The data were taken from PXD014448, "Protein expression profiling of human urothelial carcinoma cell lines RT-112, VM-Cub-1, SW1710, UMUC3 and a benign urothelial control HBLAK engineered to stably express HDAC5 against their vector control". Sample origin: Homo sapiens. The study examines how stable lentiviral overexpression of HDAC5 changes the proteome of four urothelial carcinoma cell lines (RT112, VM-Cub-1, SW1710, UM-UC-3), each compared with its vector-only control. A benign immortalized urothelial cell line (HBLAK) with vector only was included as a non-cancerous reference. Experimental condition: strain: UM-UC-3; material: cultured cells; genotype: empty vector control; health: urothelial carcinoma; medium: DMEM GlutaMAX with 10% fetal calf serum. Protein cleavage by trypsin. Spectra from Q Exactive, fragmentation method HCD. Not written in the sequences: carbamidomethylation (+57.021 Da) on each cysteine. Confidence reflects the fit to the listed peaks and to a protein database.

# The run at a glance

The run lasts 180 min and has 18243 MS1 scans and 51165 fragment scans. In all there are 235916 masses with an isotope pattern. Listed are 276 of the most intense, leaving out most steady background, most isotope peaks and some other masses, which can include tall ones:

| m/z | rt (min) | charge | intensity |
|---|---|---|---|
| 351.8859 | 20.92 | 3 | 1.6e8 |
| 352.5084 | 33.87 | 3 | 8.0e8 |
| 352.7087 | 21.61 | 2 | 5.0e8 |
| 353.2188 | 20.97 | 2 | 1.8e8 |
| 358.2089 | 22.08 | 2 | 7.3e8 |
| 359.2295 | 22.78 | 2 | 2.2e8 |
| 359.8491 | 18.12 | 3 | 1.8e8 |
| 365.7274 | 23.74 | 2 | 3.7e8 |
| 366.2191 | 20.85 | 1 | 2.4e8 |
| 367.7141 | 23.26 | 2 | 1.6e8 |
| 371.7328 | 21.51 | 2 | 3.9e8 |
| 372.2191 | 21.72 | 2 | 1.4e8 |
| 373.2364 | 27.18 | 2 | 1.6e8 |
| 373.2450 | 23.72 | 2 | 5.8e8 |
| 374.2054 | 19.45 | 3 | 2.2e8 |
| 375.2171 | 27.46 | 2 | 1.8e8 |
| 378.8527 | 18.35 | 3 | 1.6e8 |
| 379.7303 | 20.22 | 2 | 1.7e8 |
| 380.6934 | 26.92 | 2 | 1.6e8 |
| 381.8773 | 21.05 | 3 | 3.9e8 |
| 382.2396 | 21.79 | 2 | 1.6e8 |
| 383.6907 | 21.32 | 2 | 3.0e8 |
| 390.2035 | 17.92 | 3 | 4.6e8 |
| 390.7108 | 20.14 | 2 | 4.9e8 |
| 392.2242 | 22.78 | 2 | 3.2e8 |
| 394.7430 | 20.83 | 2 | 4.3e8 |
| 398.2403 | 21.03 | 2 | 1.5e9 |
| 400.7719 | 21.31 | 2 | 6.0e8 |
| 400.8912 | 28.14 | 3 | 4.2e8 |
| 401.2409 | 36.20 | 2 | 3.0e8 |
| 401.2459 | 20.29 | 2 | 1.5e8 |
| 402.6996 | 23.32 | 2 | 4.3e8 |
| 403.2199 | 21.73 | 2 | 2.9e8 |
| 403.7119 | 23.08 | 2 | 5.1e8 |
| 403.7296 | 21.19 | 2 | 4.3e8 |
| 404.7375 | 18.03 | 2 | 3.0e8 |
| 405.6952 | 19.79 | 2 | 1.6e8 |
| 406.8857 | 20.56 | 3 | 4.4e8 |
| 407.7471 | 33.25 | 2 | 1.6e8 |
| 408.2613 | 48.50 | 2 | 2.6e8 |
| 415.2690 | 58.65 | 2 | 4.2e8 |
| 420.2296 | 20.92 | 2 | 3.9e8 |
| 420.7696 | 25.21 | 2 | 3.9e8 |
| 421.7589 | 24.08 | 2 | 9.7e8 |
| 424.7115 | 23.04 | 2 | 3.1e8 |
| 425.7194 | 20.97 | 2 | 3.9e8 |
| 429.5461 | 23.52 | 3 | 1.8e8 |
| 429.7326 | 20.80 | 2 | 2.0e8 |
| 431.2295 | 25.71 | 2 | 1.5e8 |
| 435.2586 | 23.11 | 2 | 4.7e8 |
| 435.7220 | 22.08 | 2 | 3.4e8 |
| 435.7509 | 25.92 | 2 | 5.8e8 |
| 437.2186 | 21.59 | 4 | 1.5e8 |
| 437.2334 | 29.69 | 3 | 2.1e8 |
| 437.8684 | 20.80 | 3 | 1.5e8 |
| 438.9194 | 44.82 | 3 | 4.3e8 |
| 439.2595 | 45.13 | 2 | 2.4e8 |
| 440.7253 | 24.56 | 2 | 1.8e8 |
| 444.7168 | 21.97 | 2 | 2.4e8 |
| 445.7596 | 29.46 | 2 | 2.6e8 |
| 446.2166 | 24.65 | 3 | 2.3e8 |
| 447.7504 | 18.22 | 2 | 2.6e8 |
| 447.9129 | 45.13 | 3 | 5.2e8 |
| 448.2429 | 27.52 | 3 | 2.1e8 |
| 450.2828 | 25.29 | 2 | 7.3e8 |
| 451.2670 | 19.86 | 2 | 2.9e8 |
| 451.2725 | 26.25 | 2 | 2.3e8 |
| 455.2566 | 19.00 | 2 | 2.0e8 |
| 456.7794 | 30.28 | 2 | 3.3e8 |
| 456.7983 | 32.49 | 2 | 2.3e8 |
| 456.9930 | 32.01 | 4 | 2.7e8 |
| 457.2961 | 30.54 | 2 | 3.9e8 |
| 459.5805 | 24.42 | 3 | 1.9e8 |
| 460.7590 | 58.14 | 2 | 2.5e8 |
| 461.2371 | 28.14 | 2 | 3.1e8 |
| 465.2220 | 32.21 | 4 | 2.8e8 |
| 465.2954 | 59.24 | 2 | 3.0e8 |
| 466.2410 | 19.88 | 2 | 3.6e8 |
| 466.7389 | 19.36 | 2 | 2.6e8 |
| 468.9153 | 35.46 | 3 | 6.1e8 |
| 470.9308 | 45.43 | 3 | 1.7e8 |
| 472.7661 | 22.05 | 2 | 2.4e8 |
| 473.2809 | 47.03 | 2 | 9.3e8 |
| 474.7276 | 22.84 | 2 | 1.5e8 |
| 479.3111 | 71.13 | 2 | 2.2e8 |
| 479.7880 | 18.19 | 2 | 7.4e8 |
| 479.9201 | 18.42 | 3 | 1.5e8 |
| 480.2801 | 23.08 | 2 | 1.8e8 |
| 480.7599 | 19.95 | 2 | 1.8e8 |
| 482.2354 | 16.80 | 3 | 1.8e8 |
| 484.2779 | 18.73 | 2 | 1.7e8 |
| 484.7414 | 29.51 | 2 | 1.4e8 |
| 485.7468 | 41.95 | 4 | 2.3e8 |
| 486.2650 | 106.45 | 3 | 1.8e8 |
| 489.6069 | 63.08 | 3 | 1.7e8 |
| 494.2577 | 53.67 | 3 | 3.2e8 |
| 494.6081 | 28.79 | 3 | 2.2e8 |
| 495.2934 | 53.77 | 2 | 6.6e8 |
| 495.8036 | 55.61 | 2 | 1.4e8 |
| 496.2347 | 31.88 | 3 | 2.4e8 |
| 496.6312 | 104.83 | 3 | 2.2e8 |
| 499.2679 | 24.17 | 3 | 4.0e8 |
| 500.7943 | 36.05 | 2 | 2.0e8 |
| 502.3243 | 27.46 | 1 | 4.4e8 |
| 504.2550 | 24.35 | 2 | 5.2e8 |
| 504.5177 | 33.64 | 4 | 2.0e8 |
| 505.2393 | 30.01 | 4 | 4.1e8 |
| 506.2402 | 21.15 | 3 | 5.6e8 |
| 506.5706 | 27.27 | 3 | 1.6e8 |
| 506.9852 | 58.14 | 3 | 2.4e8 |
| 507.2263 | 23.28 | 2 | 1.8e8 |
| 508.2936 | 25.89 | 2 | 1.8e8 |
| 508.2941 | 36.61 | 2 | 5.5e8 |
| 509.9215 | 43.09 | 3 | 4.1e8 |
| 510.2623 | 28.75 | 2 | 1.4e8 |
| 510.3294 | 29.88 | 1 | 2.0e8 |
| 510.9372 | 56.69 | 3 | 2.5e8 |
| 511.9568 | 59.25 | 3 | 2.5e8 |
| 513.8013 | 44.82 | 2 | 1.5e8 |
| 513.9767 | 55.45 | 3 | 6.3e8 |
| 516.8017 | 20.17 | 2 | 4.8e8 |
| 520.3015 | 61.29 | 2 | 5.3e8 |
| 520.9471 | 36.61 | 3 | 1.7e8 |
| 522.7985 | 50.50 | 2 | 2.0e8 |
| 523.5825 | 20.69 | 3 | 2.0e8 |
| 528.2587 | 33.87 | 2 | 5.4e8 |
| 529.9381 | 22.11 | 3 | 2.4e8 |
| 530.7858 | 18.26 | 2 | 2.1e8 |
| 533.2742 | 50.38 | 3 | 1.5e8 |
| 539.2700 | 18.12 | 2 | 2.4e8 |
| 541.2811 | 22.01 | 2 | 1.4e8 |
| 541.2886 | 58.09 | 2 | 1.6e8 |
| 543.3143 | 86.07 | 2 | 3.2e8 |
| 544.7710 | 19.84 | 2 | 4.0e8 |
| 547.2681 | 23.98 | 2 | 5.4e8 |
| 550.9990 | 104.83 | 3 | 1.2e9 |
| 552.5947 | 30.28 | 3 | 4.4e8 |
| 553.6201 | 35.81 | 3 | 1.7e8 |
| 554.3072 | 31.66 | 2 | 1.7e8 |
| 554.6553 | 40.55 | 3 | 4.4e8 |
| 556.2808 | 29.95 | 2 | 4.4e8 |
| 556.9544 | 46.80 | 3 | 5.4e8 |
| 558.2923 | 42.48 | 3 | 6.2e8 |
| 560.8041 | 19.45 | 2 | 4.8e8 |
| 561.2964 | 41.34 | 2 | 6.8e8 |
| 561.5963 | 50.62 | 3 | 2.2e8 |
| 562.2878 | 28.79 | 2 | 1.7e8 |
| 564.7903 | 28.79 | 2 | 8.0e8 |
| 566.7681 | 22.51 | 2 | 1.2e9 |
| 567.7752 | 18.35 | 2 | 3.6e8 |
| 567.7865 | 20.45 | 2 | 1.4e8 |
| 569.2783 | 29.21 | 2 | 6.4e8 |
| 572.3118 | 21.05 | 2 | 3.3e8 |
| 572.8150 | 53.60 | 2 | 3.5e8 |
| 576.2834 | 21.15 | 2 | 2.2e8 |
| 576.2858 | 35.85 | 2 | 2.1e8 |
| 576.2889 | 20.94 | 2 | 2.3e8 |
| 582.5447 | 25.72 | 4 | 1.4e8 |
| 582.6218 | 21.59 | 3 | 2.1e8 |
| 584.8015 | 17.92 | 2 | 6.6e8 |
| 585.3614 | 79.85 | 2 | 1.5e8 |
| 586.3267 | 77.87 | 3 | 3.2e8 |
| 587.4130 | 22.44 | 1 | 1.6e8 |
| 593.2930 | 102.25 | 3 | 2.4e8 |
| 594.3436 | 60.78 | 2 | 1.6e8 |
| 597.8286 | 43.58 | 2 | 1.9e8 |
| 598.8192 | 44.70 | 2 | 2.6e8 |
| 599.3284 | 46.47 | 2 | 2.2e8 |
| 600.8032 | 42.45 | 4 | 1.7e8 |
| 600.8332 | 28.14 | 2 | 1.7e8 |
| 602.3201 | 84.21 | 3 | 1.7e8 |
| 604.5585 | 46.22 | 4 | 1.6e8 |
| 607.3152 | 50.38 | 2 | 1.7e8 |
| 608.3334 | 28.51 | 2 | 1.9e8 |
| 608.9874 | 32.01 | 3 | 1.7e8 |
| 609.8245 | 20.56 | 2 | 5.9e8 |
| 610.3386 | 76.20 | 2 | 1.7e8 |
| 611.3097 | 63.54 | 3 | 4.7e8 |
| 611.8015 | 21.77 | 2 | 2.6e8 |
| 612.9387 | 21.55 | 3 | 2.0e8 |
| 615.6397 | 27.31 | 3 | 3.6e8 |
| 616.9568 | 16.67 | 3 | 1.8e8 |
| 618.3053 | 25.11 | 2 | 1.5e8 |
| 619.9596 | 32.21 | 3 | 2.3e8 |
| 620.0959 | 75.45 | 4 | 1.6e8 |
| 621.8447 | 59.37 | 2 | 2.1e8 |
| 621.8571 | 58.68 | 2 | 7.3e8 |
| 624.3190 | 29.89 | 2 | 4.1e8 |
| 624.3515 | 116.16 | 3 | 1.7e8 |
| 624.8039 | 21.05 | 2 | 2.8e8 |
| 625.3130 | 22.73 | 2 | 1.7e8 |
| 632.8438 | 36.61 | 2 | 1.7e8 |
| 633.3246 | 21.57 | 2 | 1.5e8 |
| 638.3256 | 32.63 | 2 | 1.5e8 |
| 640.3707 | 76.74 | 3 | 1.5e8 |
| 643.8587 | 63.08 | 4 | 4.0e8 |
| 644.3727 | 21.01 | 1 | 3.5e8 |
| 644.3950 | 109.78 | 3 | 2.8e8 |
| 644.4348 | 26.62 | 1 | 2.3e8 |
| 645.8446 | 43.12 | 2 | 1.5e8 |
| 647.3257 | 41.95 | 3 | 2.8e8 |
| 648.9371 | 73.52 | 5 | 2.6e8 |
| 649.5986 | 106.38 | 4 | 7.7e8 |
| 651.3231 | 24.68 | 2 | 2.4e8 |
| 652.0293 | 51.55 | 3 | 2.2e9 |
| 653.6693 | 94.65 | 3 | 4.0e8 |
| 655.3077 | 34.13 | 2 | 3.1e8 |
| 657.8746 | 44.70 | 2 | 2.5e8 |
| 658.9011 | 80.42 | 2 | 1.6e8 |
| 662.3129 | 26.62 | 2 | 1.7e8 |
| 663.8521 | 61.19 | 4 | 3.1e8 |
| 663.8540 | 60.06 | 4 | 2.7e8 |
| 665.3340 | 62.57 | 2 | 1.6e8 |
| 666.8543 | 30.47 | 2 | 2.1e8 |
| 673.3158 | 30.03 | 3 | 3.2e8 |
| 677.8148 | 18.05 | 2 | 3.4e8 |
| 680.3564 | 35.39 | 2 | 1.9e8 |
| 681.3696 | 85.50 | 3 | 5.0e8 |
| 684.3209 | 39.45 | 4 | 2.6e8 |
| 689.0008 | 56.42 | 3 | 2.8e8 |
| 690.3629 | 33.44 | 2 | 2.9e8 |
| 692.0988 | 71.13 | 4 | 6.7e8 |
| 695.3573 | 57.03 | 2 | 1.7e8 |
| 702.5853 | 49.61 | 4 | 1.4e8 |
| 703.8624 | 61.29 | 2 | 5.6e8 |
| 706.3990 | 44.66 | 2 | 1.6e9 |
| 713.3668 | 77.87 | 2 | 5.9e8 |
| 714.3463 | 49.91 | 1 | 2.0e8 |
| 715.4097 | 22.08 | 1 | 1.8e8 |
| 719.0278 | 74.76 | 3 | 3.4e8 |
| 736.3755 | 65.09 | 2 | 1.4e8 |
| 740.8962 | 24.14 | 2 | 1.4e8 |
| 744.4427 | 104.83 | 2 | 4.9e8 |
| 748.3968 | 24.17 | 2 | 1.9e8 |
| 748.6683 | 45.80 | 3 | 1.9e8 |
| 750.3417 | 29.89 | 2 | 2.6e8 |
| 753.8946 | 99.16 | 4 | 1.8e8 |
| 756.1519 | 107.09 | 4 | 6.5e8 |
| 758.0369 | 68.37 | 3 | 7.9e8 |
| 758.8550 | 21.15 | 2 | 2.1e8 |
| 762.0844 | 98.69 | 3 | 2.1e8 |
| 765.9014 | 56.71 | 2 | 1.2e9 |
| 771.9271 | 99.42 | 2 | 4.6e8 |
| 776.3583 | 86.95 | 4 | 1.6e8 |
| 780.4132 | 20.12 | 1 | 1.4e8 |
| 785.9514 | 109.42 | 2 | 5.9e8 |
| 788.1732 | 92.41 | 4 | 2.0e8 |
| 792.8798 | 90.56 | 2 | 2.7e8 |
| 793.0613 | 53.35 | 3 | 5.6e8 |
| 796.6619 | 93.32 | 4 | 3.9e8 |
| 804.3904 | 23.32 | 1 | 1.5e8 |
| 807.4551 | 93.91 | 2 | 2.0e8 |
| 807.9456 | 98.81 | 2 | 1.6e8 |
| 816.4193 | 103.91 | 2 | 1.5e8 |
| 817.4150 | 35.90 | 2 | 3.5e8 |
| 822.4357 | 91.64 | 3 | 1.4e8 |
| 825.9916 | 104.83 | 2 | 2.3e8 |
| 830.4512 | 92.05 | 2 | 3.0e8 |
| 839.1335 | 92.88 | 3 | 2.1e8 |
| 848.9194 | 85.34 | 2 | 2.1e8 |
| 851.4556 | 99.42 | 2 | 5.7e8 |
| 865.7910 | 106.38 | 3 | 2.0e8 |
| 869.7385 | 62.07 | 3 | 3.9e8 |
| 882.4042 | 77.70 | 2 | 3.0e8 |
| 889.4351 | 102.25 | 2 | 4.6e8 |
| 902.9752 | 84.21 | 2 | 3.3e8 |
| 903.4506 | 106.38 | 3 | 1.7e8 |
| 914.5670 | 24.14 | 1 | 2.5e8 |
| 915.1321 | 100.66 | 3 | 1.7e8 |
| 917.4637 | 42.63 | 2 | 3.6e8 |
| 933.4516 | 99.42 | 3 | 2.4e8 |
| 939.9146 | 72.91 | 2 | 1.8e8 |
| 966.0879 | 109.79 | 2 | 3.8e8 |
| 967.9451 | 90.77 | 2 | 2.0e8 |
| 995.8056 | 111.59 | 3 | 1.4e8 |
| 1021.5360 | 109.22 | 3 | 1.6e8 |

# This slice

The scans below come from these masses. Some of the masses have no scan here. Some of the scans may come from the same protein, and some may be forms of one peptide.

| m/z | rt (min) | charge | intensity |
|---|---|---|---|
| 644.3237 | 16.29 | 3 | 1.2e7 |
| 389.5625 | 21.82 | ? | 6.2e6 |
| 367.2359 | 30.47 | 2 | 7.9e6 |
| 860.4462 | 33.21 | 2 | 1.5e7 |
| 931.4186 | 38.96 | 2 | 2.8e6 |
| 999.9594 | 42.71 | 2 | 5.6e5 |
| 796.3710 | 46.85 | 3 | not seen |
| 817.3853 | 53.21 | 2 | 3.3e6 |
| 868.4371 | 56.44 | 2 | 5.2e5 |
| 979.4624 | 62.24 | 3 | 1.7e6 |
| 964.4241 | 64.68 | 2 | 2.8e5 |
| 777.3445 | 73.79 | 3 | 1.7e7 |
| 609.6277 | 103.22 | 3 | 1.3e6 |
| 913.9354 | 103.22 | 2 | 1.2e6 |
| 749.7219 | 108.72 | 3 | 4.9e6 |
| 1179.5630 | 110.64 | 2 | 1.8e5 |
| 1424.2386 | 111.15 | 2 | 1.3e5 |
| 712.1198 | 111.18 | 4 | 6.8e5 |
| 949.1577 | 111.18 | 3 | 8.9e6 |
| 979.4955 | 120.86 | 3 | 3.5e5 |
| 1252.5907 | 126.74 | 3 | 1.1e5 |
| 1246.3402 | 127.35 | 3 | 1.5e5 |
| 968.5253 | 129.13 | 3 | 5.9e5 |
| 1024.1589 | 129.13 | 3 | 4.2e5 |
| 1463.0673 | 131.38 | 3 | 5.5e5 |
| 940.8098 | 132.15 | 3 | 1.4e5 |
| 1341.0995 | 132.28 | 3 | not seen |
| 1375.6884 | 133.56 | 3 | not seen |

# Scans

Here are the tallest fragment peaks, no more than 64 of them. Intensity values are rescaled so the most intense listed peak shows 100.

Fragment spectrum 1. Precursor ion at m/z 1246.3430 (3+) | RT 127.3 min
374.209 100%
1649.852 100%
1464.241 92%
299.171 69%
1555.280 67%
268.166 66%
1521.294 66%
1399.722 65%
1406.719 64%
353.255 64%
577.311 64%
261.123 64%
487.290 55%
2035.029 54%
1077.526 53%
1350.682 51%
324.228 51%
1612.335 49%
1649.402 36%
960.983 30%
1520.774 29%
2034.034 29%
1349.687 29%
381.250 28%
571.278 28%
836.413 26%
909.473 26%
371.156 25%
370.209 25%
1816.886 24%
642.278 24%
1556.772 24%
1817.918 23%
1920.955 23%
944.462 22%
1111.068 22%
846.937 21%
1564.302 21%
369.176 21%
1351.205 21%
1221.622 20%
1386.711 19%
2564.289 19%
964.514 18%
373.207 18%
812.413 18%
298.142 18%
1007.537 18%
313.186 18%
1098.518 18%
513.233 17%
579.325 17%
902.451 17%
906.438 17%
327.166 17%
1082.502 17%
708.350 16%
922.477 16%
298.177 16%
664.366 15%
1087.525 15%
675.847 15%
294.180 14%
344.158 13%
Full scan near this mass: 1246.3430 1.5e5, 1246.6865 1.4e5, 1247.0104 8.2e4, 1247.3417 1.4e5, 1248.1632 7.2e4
Possible identities:
1. NLAAPIRPIEESDQGTEVIWLTQHVELSLGPLLP as its M+1 isotope - probable
From: Dynactin subunit 4 (DCTN4, Q9UJW0)
Assigned peaks:
299.171 b3
370.209 b4
1406.719 b13
846.937 b16^2
1920.955 b18
960.983 b18^2
2034.034 b19
1399.722 b25^2
1464.241 b26^2
1520.774 b27^2
1564.302 b28^2
324.228 y3-H2O
1386.711 y25-H2O^2
902.451 b17-H2O^2
1555.280 b28-H2O^2
1612.335 b29-NH3^2
268.166 int(LGP)
381.250 int(LGPL)
2035.029 b19 13C

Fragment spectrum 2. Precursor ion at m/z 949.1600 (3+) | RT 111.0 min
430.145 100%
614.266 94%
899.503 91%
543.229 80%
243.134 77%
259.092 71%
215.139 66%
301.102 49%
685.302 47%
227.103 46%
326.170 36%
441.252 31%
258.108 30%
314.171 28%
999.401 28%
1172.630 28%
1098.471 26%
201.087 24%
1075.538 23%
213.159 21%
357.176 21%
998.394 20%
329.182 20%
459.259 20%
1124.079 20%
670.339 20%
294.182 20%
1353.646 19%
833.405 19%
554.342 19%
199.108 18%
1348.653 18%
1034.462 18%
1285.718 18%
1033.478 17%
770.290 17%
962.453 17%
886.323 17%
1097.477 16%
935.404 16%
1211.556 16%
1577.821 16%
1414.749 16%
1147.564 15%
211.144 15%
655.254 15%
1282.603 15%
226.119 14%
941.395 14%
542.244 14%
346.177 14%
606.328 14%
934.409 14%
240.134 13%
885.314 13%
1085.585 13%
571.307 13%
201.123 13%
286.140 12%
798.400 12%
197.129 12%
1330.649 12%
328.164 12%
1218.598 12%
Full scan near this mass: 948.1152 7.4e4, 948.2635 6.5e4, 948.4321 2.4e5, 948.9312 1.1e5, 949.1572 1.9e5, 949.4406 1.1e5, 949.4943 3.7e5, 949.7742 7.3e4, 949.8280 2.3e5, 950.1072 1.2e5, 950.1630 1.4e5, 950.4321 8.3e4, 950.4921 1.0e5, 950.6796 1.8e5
Possible identities:
1. LEAEGVPEVSEKYEISSVPTFLFFK - secure
From: Glutaredoxin-3 (GLRX3, O76003)
Assigned peaks:
294.182 y2
441.252 y3
554.342 y4
899.503 y7
1085.585 y9
1172.630 y10
1285.718 y11
1414.749 y12
1577.821 y13
1075.538 y18^2
1124.079 y19^2
243.134 b2
314.171 b3
215.139 a2
258.108 int(AEG)
286.140 int(EGV)
326.170 int(VPE)
328.164 int(PTF-H2O)
346.177 int(PTF)
357.176 int(AEGV)
459.259 int(PTFL)
542.244 int(PEVSE)
606.328 int(PTFLF)
670.339 int(PEVSEK)

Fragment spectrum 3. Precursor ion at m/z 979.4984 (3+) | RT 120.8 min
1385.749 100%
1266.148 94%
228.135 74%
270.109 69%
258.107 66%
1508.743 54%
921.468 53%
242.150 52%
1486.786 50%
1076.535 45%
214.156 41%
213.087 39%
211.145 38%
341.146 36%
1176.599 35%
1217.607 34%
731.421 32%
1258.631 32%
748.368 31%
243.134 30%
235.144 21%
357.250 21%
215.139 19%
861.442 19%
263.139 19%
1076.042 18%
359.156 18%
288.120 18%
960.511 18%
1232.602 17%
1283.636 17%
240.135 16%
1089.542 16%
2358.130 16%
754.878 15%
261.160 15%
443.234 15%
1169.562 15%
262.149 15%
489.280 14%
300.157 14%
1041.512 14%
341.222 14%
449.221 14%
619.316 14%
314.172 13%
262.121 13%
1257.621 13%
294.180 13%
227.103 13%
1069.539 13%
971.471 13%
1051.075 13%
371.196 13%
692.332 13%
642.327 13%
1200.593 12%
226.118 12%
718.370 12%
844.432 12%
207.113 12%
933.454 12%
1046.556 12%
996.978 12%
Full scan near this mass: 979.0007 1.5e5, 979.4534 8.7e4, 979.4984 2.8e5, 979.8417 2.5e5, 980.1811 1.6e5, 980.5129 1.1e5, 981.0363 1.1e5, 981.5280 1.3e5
Possible identities:
1. VQLLDYVISSFYPEIQAAHASDSVQR - probable
From: Protein adenylyltransferase SelO, mitochondrial (SELENOO, Q9BVL4)
Assigned peaks:
489.280 y4
1041.512 y10
1169.562 y11
1508.743 y14
754.878 y14^2
996.978 y18^2
228.135 b2
341.222 b3

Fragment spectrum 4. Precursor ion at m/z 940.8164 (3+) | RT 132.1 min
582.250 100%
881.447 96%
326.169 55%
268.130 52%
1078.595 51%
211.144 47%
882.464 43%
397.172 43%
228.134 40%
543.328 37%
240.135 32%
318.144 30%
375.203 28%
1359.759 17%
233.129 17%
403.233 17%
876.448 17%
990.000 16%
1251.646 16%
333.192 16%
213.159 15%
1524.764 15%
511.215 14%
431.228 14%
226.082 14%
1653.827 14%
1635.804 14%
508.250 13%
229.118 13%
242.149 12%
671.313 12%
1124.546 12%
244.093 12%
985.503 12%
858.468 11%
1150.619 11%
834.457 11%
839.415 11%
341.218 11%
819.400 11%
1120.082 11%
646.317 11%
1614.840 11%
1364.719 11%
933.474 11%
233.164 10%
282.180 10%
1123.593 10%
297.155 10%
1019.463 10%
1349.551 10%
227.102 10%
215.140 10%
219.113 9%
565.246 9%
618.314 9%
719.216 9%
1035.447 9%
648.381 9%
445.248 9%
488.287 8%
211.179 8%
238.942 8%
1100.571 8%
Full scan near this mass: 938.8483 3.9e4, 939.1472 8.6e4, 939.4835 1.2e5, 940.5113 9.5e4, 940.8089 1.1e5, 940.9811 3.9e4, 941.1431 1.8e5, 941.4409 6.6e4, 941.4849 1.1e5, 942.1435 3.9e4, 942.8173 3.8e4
Possible identities:
1. GD(-18.01)LENAFLNLVQCIQNKPLYFADR - probable
From: Annexin A2 (ANXA2, P07355)
Assigned peaks:
508.250 y4
671.313 y5
881.447 y7
1123.593 y9
1251.646 y10
1364.719 y11
1524.764 y12
876.448 y14^2
990.000 y16^2
1120.082 y18^2
268.130 b3
397.172 b4
511.215 b5
582.250 b6
1635.804 y13-NH3
240.135 a3
341.218 int(LNL)
375.203 int(FLN)
488.287 int(FLNL)

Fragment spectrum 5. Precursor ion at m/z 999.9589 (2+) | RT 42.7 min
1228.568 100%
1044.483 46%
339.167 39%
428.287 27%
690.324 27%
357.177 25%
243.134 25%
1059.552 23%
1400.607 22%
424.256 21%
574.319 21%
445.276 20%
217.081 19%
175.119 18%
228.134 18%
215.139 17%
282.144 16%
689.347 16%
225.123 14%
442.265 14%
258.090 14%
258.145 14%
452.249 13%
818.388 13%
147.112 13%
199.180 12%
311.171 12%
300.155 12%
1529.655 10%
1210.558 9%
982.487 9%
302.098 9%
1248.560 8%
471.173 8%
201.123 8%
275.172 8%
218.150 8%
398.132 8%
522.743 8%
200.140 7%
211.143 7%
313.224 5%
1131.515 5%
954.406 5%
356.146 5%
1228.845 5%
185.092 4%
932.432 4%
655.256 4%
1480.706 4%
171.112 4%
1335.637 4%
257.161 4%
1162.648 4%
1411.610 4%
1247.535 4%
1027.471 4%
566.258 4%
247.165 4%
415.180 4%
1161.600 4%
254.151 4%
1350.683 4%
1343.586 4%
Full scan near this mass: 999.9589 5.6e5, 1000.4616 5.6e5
Possible identities:
1. ELGGLEGDPSPEEDEGIQK - secure
From: Protein canopy homolog 3 (CNPY3, Q9BT09)
Assigned peaks:
147.112 y1
275.172 y2
445.276 y4
574.319 y5
689.347 y6
818.388 y7
1044.483 y9
522.743 y9^2
1131.515 y10
566.258 y10^2
1228.568 y11
1343.586 y12
1400.607 y13
1529.655 y14
243.134 b2
300.155 b3
357.177 b4
257.161 y2-H2O
258.145 y2-NH3
1210.558 y11-H2O
225.123 b2-H2O
282.144 b3-H2O
339.167 b4-H2O
452.249 b5-H2O
215.139 a2
171.112 int(LG)
185.092 int(PS)
228.134 int(LGG)
302.098 int(EGD)
356.146 int(PEE)
415.180 int(LEGD)
471.173 int(PEED)
655.256 int(PSPEED)

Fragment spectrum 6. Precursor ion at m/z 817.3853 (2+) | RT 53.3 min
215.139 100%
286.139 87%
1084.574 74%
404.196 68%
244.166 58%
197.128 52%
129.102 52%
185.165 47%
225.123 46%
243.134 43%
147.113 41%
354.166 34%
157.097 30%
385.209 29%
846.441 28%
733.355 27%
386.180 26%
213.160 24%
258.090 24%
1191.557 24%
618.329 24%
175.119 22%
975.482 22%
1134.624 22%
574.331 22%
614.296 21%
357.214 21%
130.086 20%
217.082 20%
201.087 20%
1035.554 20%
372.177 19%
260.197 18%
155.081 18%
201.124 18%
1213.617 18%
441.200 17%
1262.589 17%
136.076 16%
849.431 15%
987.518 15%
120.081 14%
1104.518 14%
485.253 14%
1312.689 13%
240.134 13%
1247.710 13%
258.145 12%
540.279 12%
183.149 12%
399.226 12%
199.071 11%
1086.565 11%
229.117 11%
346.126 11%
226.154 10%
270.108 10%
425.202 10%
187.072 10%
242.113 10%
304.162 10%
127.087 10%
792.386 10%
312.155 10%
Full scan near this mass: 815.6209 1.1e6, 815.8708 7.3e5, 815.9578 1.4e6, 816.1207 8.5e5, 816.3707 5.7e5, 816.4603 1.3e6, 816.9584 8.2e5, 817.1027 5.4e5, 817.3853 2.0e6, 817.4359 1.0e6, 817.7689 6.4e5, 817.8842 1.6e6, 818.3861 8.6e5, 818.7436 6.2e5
Possible identities:
1. ELEASEELDTICPK - secure
From: Glutaredoxin-3 (GLRX3, O76003)
Assigned peaks:
147.113 y1
244.166 y2
404.196 y3
618.329 y5
733.355 y6
846.441 y7
975.482 y8
1104.518 y9
1191.557 y10
1262.589 y11
243.134 b2
372.177 b3
129.102 y1-H2O
130.086 y1-NH3
226.154 y2-H2O
225.123 b2-H2O
354.166 b3-H2O
425.202 b4-H2O
215.139 a2
346.126 int(SEE)

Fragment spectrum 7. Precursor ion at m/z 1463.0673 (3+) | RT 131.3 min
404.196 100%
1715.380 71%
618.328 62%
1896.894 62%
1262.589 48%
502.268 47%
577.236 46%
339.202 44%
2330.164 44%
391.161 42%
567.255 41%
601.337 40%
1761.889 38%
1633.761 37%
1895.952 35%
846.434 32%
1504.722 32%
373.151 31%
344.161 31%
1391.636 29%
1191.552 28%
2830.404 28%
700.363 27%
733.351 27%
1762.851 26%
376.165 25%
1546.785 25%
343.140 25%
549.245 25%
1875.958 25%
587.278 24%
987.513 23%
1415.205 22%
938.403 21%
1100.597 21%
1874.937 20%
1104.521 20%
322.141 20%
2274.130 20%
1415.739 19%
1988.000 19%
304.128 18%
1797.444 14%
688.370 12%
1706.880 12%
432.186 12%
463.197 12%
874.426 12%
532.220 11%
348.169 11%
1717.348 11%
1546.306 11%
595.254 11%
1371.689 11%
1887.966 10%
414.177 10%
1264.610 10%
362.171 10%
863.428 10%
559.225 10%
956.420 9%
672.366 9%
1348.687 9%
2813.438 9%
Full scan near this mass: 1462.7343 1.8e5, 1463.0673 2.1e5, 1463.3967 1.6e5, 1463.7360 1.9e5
Possible identities:
1. AYSSWPTYPQLYVSGELIGGLDIIKELEASEELDTICPK as its M+2 isotope - secure
From: Glutaredoxin-3 (GLRX3, O76003)
Assigned peaks:
404.196 y3
618.328 y5
733.351 y6
846.434 y7
1104.521 y9
1191.552 y10
1262.589 y11
1391.636 y12
1504.722 y13
1633.761 y14
1761.889 y15
1874.937 y16
1988.000 y17
2330.164 y21
1371.689 y25^2
1415.205 y26^2
1546.306 y28^2
1715.380 y31^2
1895.952 y34^2
322.141 b3
595.254 b5
956.420 b8
587.278 y10-H2O^2
1706.880 y31-NH3^2
304.128 b3-H2O
391.161 b4-H2O
577.236 b5-H2O
938.403 b8-H2O
567.255 a5
339.202 int(PQL)
344.161 int(PTY-H2O)
362.171 int(PTY)
502.268 int(YPQL)
601.337 int(PQLYV)
700.363 int(PTYPQL)

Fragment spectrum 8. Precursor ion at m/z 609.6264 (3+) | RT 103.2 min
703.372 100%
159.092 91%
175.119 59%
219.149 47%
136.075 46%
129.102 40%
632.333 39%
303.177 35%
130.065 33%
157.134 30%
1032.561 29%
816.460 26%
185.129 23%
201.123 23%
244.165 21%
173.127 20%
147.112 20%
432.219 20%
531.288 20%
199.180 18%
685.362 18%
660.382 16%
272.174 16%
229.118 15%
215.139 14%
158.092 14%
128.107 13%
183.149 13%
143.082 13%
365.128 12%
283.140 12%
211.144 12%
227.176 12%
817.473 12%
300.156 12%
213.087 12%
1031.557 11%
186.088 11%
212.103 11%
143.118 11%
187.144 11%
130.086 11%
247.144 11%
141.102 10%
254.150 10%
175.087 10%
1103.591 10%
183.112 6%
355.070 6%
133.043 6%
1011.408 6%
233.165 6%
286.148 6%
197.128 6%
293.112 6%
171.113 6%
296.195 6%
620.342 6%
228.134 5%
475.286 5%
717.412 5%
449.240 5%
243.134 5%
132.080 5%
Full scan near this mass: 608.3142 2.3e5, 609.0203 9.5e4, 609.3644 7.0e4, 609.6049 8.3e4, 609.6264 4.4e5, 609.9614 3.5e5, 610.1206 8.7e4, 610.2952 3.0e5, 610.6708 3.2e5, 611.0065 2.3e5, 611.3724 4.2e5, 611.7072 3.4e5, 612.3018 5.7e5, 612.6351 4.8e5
Possible identities:
1. AAFGCFGNWLATVEQR - secure
From: WD repeat-containing protein 75 (WDR75, Q8IWA0)
Assigned peaks:
175.119 y1
303.177 y2
432.219 y3
531.288 y4
632.333 y5
703.372 y6
816.460 y7
143.082 b2
1011.408 b9
158.092 y1-NH3
286.148 y2-NH3
685.362 y6-H2O
365.128 int(FGC)
133.043 imm(C(cam))
159.092 imm(W)

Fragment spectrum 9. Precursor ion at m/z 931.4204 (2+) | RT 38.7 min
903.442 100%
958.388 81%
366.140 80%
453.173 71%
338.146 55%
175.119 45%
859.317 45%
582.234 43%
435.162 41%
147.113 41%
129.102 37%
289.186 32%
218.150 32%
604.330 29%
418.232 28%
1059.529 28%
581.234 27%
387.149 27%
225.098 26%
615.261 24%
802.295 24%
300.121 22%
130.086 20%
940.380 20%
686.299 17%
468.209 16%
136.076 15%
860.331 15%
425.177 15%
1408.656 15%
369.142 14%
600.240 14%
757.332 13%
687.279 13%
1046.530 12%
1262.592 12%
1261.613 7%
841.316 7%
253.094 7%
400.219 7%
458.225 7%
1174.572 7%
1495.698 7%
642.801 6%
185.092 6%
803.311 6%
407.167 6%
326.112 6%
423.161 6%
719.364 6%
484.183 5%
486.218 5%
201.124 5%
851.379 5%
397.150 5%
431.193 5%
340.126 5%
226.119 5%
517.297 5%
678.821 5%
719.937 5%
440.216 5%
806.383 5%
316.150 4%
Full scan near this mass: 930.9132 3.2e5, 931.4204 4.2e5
Possible identities:
1. (+43.01)-ADHSFSDGVPSDSVEAAK - favoured
From: Nucleosome assembly protein 1-like 4 (NAP1L4, Q99733), if the peptide is right
Assigned peaks:
147.113 y1
218.150 y2
289.186 y3
418.232 y4
517.297 y5
604.330 y6
719.364 y7
806.383 y8
903.442 y9
1059.529 y11
1174.572 y12
1261.613 y13
1408.656 y14
1495.698 y15
803.311 b7
860.331 b8
129.102 y1-H2O
130.086 y1-NH3
201.124 y2-NH3
400.219 y4-H2O
300.121 int(PSD)
316.150 int(SVE)
340.126 int(DHS)
387.149 int(PSDS)
486.218 int(PSDSV)
615.261 int(PSDSVE)

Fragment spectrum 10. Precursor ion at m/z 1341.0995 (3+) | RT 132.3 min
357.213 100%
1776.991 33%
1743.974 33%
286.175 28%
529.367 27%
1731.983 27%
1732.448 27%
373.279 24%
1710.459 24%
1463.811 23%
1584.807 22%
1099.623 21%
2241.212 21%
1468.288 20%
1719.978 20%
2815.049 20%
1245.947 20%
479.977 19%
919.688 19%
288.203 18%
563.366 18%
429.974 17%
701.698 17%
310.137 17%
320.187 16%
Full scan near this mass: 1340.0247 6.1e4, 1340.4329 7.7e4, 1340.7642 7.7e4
Possible identities:
1. SVVALSPPDLLPVLYLSLNHLGPPQQGLELGVGDGVLLK as its M+3 isotope - uncertain
From: DNA ligase 1 (LIG1, P18858), if the peptide is right
Assigned peaks:
373.279 y3
529.367 y5
1099.623 y11
1719.978 y17
1776.991 y18
1463.811 y28^2
286.175 b3
357.213 b4
310.137 int(PPD)

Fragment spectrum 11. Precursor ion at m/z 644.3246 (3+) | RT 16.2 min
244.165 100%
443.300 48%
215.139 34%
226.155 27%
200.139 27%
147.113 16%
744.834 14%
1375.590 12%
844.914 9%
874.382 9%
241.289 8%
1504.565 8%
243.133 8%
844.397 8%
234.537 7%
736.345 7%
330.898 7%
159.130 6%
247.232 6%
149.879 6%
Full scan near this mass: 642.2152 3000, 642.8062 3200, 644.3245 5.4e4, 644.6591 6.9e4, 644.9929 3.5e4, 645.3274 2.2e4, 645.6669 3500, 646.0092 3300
Possible identities:
1. ELEASEELDTICPKAPK as its M+1 isotope - favoured
2. TLLRCSYFM(+15.99)AWELPK - outside chance
From: Glutaredoxin-3 (GLRX3, O76003), if the peptide is right
Assigned peaks (best match):
147.113 y1
244.165 y2
443.300 y4
844.397 y15^2
243.133 b2
226.155 y2-H2O
215.139 a2
200.139 int(KA)

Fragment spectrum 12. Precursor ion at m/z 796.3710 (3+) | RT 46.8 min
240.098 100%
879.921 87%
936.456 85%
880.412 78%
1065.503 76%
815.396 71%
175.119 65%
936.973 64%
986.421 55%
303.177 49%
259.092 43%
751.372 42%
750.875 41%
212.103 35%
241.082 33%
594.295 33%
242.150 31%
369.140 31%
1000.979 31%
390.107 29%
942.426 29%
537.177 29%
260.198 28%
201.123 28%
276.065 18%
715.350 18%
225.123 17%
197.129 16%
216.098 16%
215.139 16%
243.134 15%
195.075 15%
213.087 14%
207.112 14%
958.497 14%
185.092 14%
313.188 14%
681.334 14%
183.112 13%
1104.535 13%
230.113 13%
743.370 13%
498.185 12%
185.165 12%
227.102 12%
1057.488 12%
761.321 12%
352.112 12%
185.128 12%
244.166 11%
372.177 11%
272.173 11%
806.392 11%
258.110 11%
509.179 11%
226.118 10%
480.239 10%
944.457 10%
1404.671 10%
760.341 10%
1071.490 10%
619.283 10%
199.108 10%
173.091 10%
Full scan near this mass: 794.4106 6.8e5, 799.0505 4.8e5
Possible identities:
1. EQEELEEALEVERQENEQR - secure
From: CDK-activating kinase assembly factor MAT1 (MNAT1, P51948)
Assigned peaks:
175.119 y1
303.177 y2
480.239 y7^2
594.295 y9^2
715.350 y11^2
750.875 y12^2
815.396 y13^2
879.921 y14^2
936.456 y15^2
1000.979 y16^2
1065.503 y17^2
258.110 b2
1071.490 b9
942.426 y7-NH3
806.392 y13-H2O^2
240.098 b2-H2O
241.082 b2-NH3
369.140 b3-H2O
498.185 b4-H2O
230.113 a2
185.128 int(AL)
215.139 int(EL-CO)
225.123 int(EL-H2O)
243.134 int(EL)
259.092 int(EE)
372.177 int(EEL)
751.372 y12^2 13C

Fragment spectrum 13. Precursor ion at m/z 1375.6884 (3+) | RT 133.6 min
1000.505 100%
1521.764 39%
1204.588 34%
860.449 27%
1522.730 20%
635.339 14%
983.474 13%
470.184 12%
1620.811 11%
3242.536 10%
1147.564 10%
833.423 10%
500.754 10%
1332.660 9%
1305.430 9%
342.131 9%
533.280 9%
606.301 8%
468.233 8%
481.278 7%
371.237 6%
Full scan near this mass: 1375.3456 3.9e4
Possible identities:
1. FVNEAVM(+15.99)CLQEGILATPAEGDIGAVFGLGFPPCLGGPFR as its M+2 isotope - uncertain
From: Trifunctional enzyme subunit alpha, mitochondrial (HADHA, P40939), if the peptide is right
Assigned peaks:
533.280 y5
1000.505 y9
500.754 y9^2
1147.564 y10
1204.588 y11
1521.764 y14
1620.811 y15
983.474 y9-NH3
470.184 int(PAEGD)

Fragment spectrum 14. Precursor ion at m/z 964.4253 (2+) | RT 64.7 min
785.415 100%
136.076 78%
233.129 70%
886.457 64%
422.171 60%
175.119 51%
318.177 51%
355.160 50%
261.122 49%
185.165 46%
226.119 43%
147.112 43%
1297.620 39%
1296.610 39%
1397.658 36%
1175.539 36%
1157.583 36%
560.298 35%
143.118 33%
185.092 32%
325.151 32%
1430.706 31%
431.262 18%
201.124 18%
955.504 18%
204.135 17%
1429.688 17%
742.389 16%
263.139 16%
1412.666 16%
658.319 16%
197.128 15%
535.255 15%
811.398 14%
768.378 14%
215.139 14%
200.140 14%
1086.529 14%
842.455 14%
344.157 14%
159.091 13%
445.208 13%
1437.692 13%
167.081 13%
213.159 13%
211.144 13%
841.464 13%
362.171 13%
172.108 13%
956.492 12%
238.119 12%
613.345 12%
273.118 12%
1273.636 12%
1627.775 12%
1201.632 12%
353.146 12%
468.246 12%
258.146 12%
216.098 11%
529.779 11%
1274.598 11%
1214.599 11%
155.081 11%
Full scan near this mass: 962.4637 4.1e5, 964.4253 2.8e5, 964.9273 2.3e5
Possible identities:
1. ESGPCTGGEELYLLCDK - probable
From: Transcription factor RelB (RELB, Q01201)
Assigned peaks:
147.112 y1
422.171 y3
535.255 y4
811.398 y6
1296.610 y11
1397.658 y12
353.146 b4-H2O
136.076 imm(Y)
1297.620 y11 13C
Probably mixed in: IVQTYHVNMAGTNPYTTITPQEINGK [z=3] - y2 204.135, b2 213.159, y3 318.177, y4 431.262, b6 742.389, y7 785.415, y8 886.457, b8 955.504, y11 1201.632, b11 1214.599, b13 1429.688

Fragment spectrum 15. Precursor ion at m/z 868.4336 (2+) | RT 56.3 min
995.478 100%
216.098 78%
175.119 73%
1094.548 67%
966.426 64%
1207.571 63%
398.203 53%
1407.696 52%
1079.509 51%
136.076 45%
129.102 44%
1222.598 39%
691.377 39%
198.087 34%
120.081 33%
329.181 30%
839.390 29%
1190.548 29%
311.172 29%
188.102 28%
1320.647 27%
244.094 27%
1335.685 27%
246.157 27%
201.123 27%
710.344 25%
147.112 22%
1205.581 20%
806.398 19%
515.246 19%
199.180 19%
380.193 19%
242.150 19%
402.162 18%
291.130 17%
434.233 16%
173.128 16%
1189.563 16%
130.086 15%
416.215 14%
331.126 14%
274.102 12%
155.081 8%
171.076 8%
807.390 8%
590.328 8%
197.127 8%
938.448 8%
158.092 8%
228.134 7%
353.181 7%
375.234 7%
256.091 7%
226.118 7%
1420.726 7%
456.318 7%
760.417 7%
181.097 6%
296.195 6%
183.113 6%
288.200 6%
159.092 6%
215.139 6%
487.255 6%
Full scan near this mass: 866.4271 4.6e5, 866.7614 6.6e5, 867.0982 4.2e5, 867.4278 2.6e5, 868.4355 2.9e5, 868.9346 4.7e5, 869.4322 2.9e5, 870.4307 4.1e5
Possible identities:
1. NTLSIQLCDTSQSLR - secure
From: Golgin subfamily B member 1 (GOLGB1, Q14789)
Assigned peaks:
175.119 y1
288.200 y2
375.234 y3
590.328 y5
691.377 y6
806.398 y7
966.426 y8
1079.509 y9
1207.571 y10
1320.647 y11
1407.696 y12
216.098 b2
329.181 b3
416.215 b4
158.092 y1-NH3
1189.563 y10-H2O
1190.548 y10-NH3
198.087 b2-H2O
311.172 b3-H2O
398.203 b4-H2O
188.102 a2
173.128 int(LS-CO)
183.113 int(LS-H2O)
197.127 int(TL-H2O)
201.123 int(LS)
215.139 int(TL)
242.150 int(IQ)

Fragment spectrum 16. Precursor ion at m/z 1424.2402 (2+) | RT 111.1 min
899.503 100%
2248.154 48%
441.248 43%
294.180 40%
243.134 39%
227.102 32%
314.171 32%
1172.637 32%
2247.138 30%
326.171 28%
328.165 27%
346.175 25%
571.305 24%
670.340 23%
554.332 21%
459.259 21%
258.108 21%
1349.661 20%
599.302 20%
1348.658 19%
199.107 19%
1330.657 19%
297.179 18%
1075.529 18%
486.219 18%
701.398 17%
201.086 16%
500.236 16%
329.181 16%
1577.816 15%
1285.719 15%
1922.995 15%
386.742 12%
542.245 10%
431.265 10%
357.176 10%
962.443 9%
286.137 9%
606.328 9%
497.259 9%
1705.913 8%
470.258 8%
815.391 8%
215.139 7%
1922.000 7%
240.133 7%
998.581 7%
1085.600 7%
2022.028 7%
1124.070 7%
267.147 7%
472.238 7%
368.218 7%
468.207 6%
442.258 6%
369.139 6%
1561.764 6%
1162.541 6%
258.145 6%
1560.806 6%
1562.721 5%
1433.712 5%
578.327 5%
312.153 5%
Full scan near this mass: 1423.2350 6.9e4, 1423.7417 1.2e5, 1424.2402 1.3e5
Possible identities:
1. LEAEGVPEVSEKYEISSVPTFLFFK as its M+2 isotope - secure
From: Glutaredoxin-3 (GLRX3, O76003)
Assigned peaks:
294.180 y2
441.248 y3
554.332 y4
701.398 y5
899.503 y7
998.581 y8
1085.600 y9
1172.637 y10
1285.719 y11
1577.816 y13
1705.913 y14
1922.000 y16
2247.138 y19
1124.070 y19^2
243.134 b2
314.171 b3
500.236 b5
599.302 b6
1560.806 y13-NH3
215.139 a2
472.238 a5
571.305 a6
199.107 int(PT)
201.086 int(EA)
227.102 int(PE)
240.133 int(EK-H2O)
258.108 int(AEG)
258.145 int(EK)
286.137 int(EGV)
326.171 int(VPE)
328.165 int(PTF-H2O)
346.175 int(PTF)
357.176 int(AEGV)
459.259 int(PTFL)
542.245 int(PEVSE)
606.328 int(PTFLF)
670.340 int(PEVSEK)
1922.995 y16 13C
2248.154 y19 13C

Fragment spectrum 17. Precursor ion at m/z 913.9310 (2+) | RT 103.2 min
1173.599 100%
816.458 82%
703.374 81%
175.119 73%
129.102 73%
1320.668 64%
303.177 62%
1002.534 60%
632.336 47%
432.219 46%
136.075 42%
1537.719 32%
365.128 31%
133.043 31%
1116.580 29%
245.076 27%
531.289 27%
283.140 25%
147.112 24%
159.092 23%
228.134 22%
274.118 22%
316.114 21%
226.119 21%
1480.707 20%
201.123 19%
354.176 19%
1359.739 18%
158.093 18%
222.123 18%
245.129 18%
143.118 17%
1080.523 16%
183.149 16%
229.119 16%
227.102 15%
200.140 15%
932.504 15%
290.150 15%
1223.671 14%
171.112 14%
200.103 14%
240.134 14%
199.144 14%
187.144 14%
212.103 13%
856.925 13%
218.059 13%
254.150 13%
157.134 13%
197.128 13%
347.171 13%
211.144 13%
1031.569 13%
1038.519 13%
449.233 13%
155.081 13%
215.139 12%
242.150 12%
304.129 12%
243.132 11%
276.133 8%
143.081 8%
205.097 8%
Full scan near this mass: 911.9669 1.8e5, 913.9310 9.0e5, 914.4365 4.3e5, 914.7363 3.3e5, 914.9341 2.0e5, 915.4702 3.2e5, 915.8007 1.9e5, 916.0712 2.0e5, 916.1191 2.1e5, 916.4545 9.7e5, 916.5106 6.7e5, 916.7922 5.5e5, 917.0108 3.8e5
Same neutral mass as scan 8, at another charge and at about the same time. Shared peaks include that scan's b2, y1, y2, y3, y4, y5, y6 and y7.
Possible identities:
1. AAFGCFGNWLATVEQR - probable
From: WD repeat-containing protein 75 (WDR75, Q8IWA0)
Assigned peaks:
175.119 y1
303.177 y2
432.219 y3
531.289 y4
632.336 y5
703.374 y6
816.458 y7
1002.534 y8
1116.580 y9
1173.599 y10
1320.668 y11
1480.707 y12
1537.719 y13
143.081 b2
290.150 b3
347.171 b4
158.093 y1-NH3
201.123 int(TV)
205.097 int(FG)
218.059 int(GC)
229.119 int(VE)
276.133 int(AFG)
365.128 int(FGC)
133.043 imm(C(cam))
159.092 imm(W)

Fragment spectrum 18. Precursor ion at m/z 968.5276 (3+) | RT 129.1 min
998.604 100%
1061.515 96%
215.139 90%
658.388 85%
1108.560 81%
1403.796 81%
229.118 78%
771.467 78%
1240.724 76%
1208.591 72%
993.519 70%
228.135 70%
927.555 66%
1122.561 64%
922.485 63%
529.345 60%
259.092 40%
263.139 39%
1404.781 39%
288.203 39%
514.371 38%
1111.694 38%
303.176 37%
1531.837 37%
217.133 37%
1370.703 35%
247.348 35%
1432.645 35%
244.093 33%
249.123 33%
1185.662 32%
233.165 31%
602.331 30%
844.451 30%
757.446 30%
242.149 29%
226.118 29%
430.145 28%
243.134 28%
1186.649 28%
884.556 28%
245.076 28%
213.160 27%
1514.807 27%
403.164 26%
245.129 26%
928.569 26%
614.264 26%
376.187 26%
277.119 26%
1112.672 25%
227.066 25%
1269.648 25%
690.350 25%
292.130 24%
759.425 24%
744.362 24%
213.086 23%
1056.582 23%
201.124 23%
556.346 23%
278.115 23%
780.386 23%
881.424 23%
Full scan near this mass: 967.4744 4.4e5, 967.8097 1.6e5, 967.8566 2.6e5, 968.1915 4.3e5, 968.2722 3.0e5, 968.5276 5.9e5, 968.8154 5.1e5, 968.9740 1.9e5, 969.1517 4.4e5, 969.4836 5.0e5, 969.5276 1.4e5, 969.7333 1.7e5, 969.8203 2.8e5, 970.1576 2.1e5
Possible identities:
1. TLFKEDFINYVQYEINLLELIQR as its M+2 isotope - secure
From: U3 small nucleolar RNA-associated protein 6 homolog (UTP6, Q9NYH9)
Assigned peaks:
303.176 y2
529.345 y4
658.388 y5
771.467 y6
884.556 y7
998.604 y8
1111.694 y9
556.346 y9^2
1240.724 y10
1403.796 y11
1531.837 y12
215.139 b2
881.424 b7
1108.560 b9
1370.703 b11
1122.561 b18^2
1514.807 y12-NH3
376.187 int(DFI)

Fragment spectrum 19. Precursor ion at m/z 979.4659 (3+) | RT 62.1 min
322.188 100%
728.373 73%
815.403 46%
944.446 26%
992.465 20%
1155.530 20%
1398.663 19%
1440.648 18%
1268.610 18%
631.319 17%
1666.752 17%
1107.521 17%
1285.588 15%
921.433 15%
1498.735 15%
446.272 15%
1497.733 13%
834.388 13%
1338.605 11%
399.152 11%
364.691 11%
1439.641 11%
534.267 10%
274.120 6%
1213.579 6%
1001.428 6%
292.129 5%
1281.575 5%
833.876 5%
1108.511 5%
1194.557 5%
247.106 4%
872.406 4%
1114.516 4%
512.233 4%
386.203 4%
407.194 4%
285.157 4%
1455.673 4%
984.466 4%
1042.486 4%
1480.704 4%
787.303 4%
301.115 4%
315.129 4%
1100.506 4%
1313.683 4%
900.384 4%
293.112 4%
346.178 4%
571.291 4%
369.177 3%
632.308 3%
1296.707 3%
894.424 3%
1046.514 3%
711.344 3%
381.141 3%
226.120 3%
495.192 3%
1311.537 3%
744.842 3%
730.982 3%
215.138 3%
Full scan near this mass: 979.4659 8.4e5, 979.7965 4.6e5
Possible identities:
1. GQVTLYEHNNELVTGSSYESPPPDFR - secure
From: Aladin (AAAS, Q9NRG9)
Assigned peaks:
322.188 y2
534.267 y4
631.319 y5
728.373 y6
364.691 y6^2
815.403 y7
944.446 y8
1107.521 y9
1194.557 y10
1281.575 y11
1338.605 y12
1439.641 y13
285.157 b3
386.203 b4
1042.486 b9
1285.588 b11
1398.663 b12
1497.733 b13
711.344 y6-NH3
369.177 b4-NH3
1480.704 b13-NH3
215.138 int(TL)
293.112 int(YE)
407.194 int(PPPD)
495.192 int(EHNN)
1440.648 y13 13C
1498.735 b13 13C

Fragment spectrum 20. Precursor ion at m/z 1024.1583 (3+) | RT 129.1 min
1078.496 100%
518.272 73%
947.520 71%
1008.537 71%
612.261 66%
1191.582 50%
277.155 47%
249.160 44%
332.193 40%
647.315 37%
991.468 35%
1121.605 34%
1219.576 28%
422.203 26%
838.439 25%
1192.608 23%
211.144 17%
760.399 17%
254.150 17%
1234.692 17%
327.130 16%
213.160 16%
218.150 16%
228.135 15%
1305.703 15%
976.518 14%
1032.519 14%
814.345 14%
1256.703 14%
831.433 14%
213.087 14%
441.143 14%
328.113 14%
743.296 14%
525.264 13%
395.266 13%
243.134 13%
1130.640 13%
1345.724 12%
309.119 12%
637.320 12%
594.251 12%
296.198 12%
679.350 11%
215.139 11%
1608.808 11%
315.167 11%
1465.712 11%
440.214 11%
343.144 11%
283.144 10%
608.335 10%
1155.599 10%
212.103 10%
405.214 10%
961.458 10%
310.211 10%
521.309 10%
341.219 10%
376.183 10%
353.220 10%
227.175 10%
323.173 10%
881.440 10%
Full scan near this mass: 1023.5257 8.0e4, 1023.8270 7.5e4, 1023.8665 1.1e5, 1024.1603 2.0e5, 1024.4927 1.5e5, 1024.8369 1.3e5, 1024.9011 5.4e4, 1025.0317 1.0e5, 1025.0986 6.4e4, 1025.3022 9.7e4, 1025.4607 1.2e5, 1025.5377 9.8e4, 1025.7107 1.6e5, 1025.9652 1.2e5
Possible identities:
1. YLLGATENGILCCWNLLSCALEWNAK as its M+1 isotope - uncertain
2. YLLGATEN(+0.98)GILCCWNLLSCALEWNAK - outside chance
3. YLLGATENGILCCWN(+0.98)LLSCALEWNAK - outside chance
From: WD repeat-containing protein 75 (WDR75, Q8IWA0)
Assigned peaks (best match):
218.150 y2
332.193 y3
518.272 y4
647.315 y5
760.399 y6
831.433 y7
991.468 y8
1078.496 y9
1191.582 y10
277.155 b2
315.167 y3-NH3
249.160 a2
341.219 int(NLL)

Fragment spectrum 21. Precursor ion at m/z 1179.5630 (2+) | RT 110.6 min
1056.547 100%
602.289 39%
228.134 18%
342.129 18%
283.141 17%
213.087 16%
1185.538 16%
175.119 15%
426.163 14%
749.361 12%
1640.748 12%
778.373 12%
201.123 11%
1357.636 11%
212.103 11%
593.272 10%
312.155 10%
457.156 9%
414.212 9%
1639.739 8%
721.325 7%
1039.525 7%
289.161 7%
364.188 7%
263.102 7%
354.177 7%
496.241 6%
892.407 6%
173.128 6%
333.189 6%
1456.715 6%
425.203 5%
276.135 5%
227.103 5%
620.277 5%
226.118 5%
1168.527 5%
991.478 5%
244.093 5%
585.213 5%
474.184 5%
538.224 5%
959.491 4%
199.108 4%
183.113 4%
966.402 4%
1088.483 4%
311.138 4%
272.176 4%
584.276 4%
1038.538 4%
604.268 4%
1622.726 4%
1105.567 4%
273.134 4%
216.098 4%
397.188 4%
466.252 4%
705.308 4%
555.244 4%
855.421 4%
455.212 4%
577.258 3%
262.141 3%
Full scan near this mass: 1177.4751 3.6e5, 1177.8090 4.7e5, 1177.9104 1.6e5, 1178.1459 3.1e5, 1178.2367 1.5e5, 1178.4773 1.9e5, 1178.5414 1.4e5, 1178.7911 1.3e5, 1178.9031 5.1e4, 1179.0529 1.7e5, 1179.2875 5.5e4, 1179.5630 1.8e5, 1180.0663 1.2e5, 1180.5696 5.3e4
Possible identities: not identified

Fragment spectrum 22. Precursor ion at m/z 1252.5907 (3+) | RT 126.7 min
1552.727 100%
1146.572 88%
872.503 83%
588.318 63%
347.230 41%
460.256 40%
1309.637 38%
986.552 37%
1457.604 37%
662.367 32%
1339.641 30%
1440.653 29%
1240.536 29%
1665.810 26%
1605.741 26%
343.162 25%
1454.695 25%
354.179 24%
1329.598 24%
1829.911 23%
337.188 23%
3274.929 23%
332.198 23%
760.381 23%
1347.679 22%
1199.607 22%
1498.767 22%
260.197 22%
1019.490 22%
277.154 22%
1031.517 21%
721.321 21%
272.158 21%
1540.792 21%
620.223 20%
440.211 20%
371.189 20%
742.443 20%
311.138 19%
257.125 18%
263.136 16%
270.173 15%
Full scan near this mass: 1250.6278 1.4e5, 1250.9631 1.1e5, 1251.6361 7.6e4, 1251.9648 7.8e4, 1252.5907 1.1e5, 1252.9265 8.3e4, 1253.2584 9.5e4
Possible identities:
1. AFLQQPDDYESYLEGAVYIDQYCNPLSDISLK as its M+1 isotope - probable
From: F-box only protein 21 (FBXO21, O94952)
Assigned peaks:
260.197 y2
347.230 y3
662.367 y6
872.503 y8
986.552 y9
1146.572 y10
1309.637 y11
1552.727 y13
1665.810 y14
332.198 b3
460.256 b4
588.318 b5
1457.604 b12
1019.490 y18-H2O^2
257.125 int(QQ)
263.136 int(VY)
277.154 int(YL)
354.179 int(QQP)
371.189 int(LEGA)
620.223 int(PDDYE)

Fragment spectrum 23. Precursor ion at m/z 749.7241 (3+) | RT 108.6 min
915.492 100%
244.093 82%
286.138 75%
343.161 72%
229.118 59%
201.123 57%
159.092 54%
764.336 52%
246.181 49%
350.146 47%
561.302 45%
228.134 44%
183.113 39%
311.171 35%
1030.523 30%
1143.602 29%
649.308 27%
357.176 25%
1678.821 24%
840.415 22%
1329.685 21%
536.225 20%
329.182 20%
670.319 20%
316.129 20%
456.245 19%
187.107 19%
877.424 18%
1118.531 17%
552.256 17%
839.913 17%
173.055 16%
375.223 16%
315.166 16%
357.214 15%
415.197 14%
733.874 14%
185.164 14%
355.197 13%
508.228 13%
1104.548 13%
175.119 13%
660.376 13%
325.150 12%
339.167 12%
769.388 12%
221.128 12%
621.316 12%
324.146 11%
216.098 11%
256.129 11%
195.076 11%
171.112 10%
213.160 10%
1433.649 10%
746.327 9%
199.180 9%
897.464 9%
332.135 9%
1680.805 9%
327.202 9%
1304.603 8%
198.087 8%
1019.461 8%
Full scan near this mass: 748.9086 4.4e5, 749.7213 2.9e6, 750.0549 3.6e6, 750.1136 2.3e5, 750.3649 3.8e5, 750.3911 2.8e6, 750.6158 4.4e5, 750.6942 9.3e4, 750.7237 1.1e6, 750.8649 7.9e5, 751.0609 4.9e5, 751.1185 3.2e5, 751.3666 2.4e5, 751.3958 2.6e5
Possible identities:
1. IDGAVIPDHWLDPSAVWEVK - secure
From: DNA ligase 1 (LIG1, P18858)
Assigned peaks:
246.181 y2
375.223 y3
561.302 y4
660.376 y5
915.492 y8
1030.523 y9
1143.602 y10
1329.685 y11
733.874 y12^2
1678.821 y14
839.913 y14^2
229.118 b2
286.138 b3
357.176 b4
456.245 b5
1104.548 b10
357.214 y3-H2O
339.167 b4-H2O
201.123 a2
329.182 a4
171.112 int(AV)
173.055 int(DG)
185.164 int(VI-CO)
213.160 int(VI)
228.134 int(GAV)
244.093 int(DGA)
256.129 int(PSA)
316.129 int(WE)
324.146 int(HW)
343.161 int(DGAV)
350.146 int(PDH)
355.197 int(PSAV)
415.197 int(WLD)
536.225 int(PDHW)
552.256 int(DHWL)
649.308 int(PDHWL)
670.319 int(PSAVWE)
764.336 int(PDHWLD)
159.092 imm(W)
840.415 y14^2 13C

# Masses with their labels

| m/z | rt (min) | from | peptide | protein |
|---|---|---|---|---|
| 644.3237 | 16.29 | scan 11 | ELEASEELDTICPKAPK as its M+1 isotope (uncertain) | GLRX3, if the peptide is right |
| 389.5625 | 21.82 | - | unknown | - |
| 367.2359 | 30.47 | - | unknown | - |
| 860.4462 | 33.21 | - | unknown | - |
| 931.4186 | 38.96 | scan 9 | (+43.01)-ADHSFSDGVPSDSVEAAK (uncertain) | NAP1L4, if the peptide is right |
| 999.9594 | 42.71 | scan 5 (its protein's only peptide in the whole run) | ELGGLEGDPSPEEDEGIQK | CNPY3 (rests on one peptide) |
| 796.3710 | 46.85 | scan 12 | EQEELEEALEVERQENEQR | MNAT1 |
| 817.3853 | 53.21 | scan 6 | ELEASEELDTICPK | GLRX3 |
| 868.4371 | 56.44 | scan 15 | NTLSIQLCDTSQSLR | GOLGB1 |
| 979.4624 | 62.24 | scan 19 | GQVTLYEHNNELVTGSSYESPPPDFR | AAAS |
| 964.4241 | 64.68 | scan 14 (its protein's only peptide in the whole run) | ESGPCTGGEELYLLCDK | RELB (rests on one peptide) |
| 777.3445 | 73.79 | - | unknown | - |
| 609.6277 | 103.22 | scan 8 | AAFGCFGNWLATVEQR | WDR75 |
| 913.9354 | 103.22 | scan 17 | AAFGCFGNWLATVEQR | WDR75 |
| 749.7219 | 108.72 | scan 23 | IDGAVIPDHWLDPSAVWEVK | LIG1 |
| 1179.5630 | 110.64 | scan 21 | unknown | - |
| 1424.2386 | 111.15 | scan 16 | LEAEGVPEVSEKYEISSVPTFLFFK as its M+2 isotope | GLRX3 |
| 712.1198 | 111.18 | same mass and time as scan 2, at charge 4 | LEAEGVPEVSEKYEISSVPTFLFFK | GLRX3 |
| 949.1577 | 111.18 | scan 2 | LEAEGVPEVSEKYEISSVPTFLFFK | GLRX3 |
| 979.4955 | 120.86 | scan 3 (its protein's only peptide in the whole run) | VQLLDYVISSFYPEIQAAHASDSVQR | SELENOO (rests on one peptide) |
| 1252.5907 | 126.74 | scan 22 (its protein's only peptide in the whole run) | AFLQQPDDYESYLEGAVYIDQYCNPLSDISLK as its M+1 isotope | FBXO21 (rests on one peptide) |
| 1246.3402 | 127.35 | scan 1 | NLAAPIRPIEESDQGTEVIWLTQHVELSLGPLLP as its M+1 isotope | DCTN4 |
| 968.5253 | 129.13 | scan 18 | TLFKEDFINYVQYEINLLELIQR as its M+2 isotope | UTP6 |
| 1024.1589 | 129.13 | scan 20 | YLLGATENGILCCWNLLSCALEWNAK as its M+1 isotope (uncertain) | WDR75 |
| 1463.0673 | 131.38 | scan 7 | AYSSWPTYPQLYVSGELIGGLDIIKELEASEELDTICPK as its M+2 isotope | GLRX3 |
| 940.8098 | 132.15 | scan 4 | GD(-18.01)LENAFLNLVQCIQNKPLYFADR | ANXA2 |
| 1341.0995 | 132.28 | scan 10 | SVVALSPPDLLPVLYLSLNHLGPPQQGLELGVGDGVLLK as its M+3 isotope (uncertain) | LIG1, if the peptide is right |
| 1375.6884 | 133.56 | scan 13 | FVNEAVM(+15.99)CLQEGILATPAEGDIGAVFGLGFPPCLGGPFR as its M+2 isotope (uncertain) | HADHA, if the peptide is right |

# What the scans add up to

- Scans 2, 6, 7 and 16: 3 peptides of Glutaredoxin-3 (GLRX3, O76003). These scans cover residues 68-92 and 193-231 of its 335 residues. Scan 11 may belong here too.
- Scans 8, 17 and 20: 2 peptides of WD repeat-containing protein 75 (WDR75, Q8IWA0). These scans cover residues 393-408 and 555-580 of its 830 residues.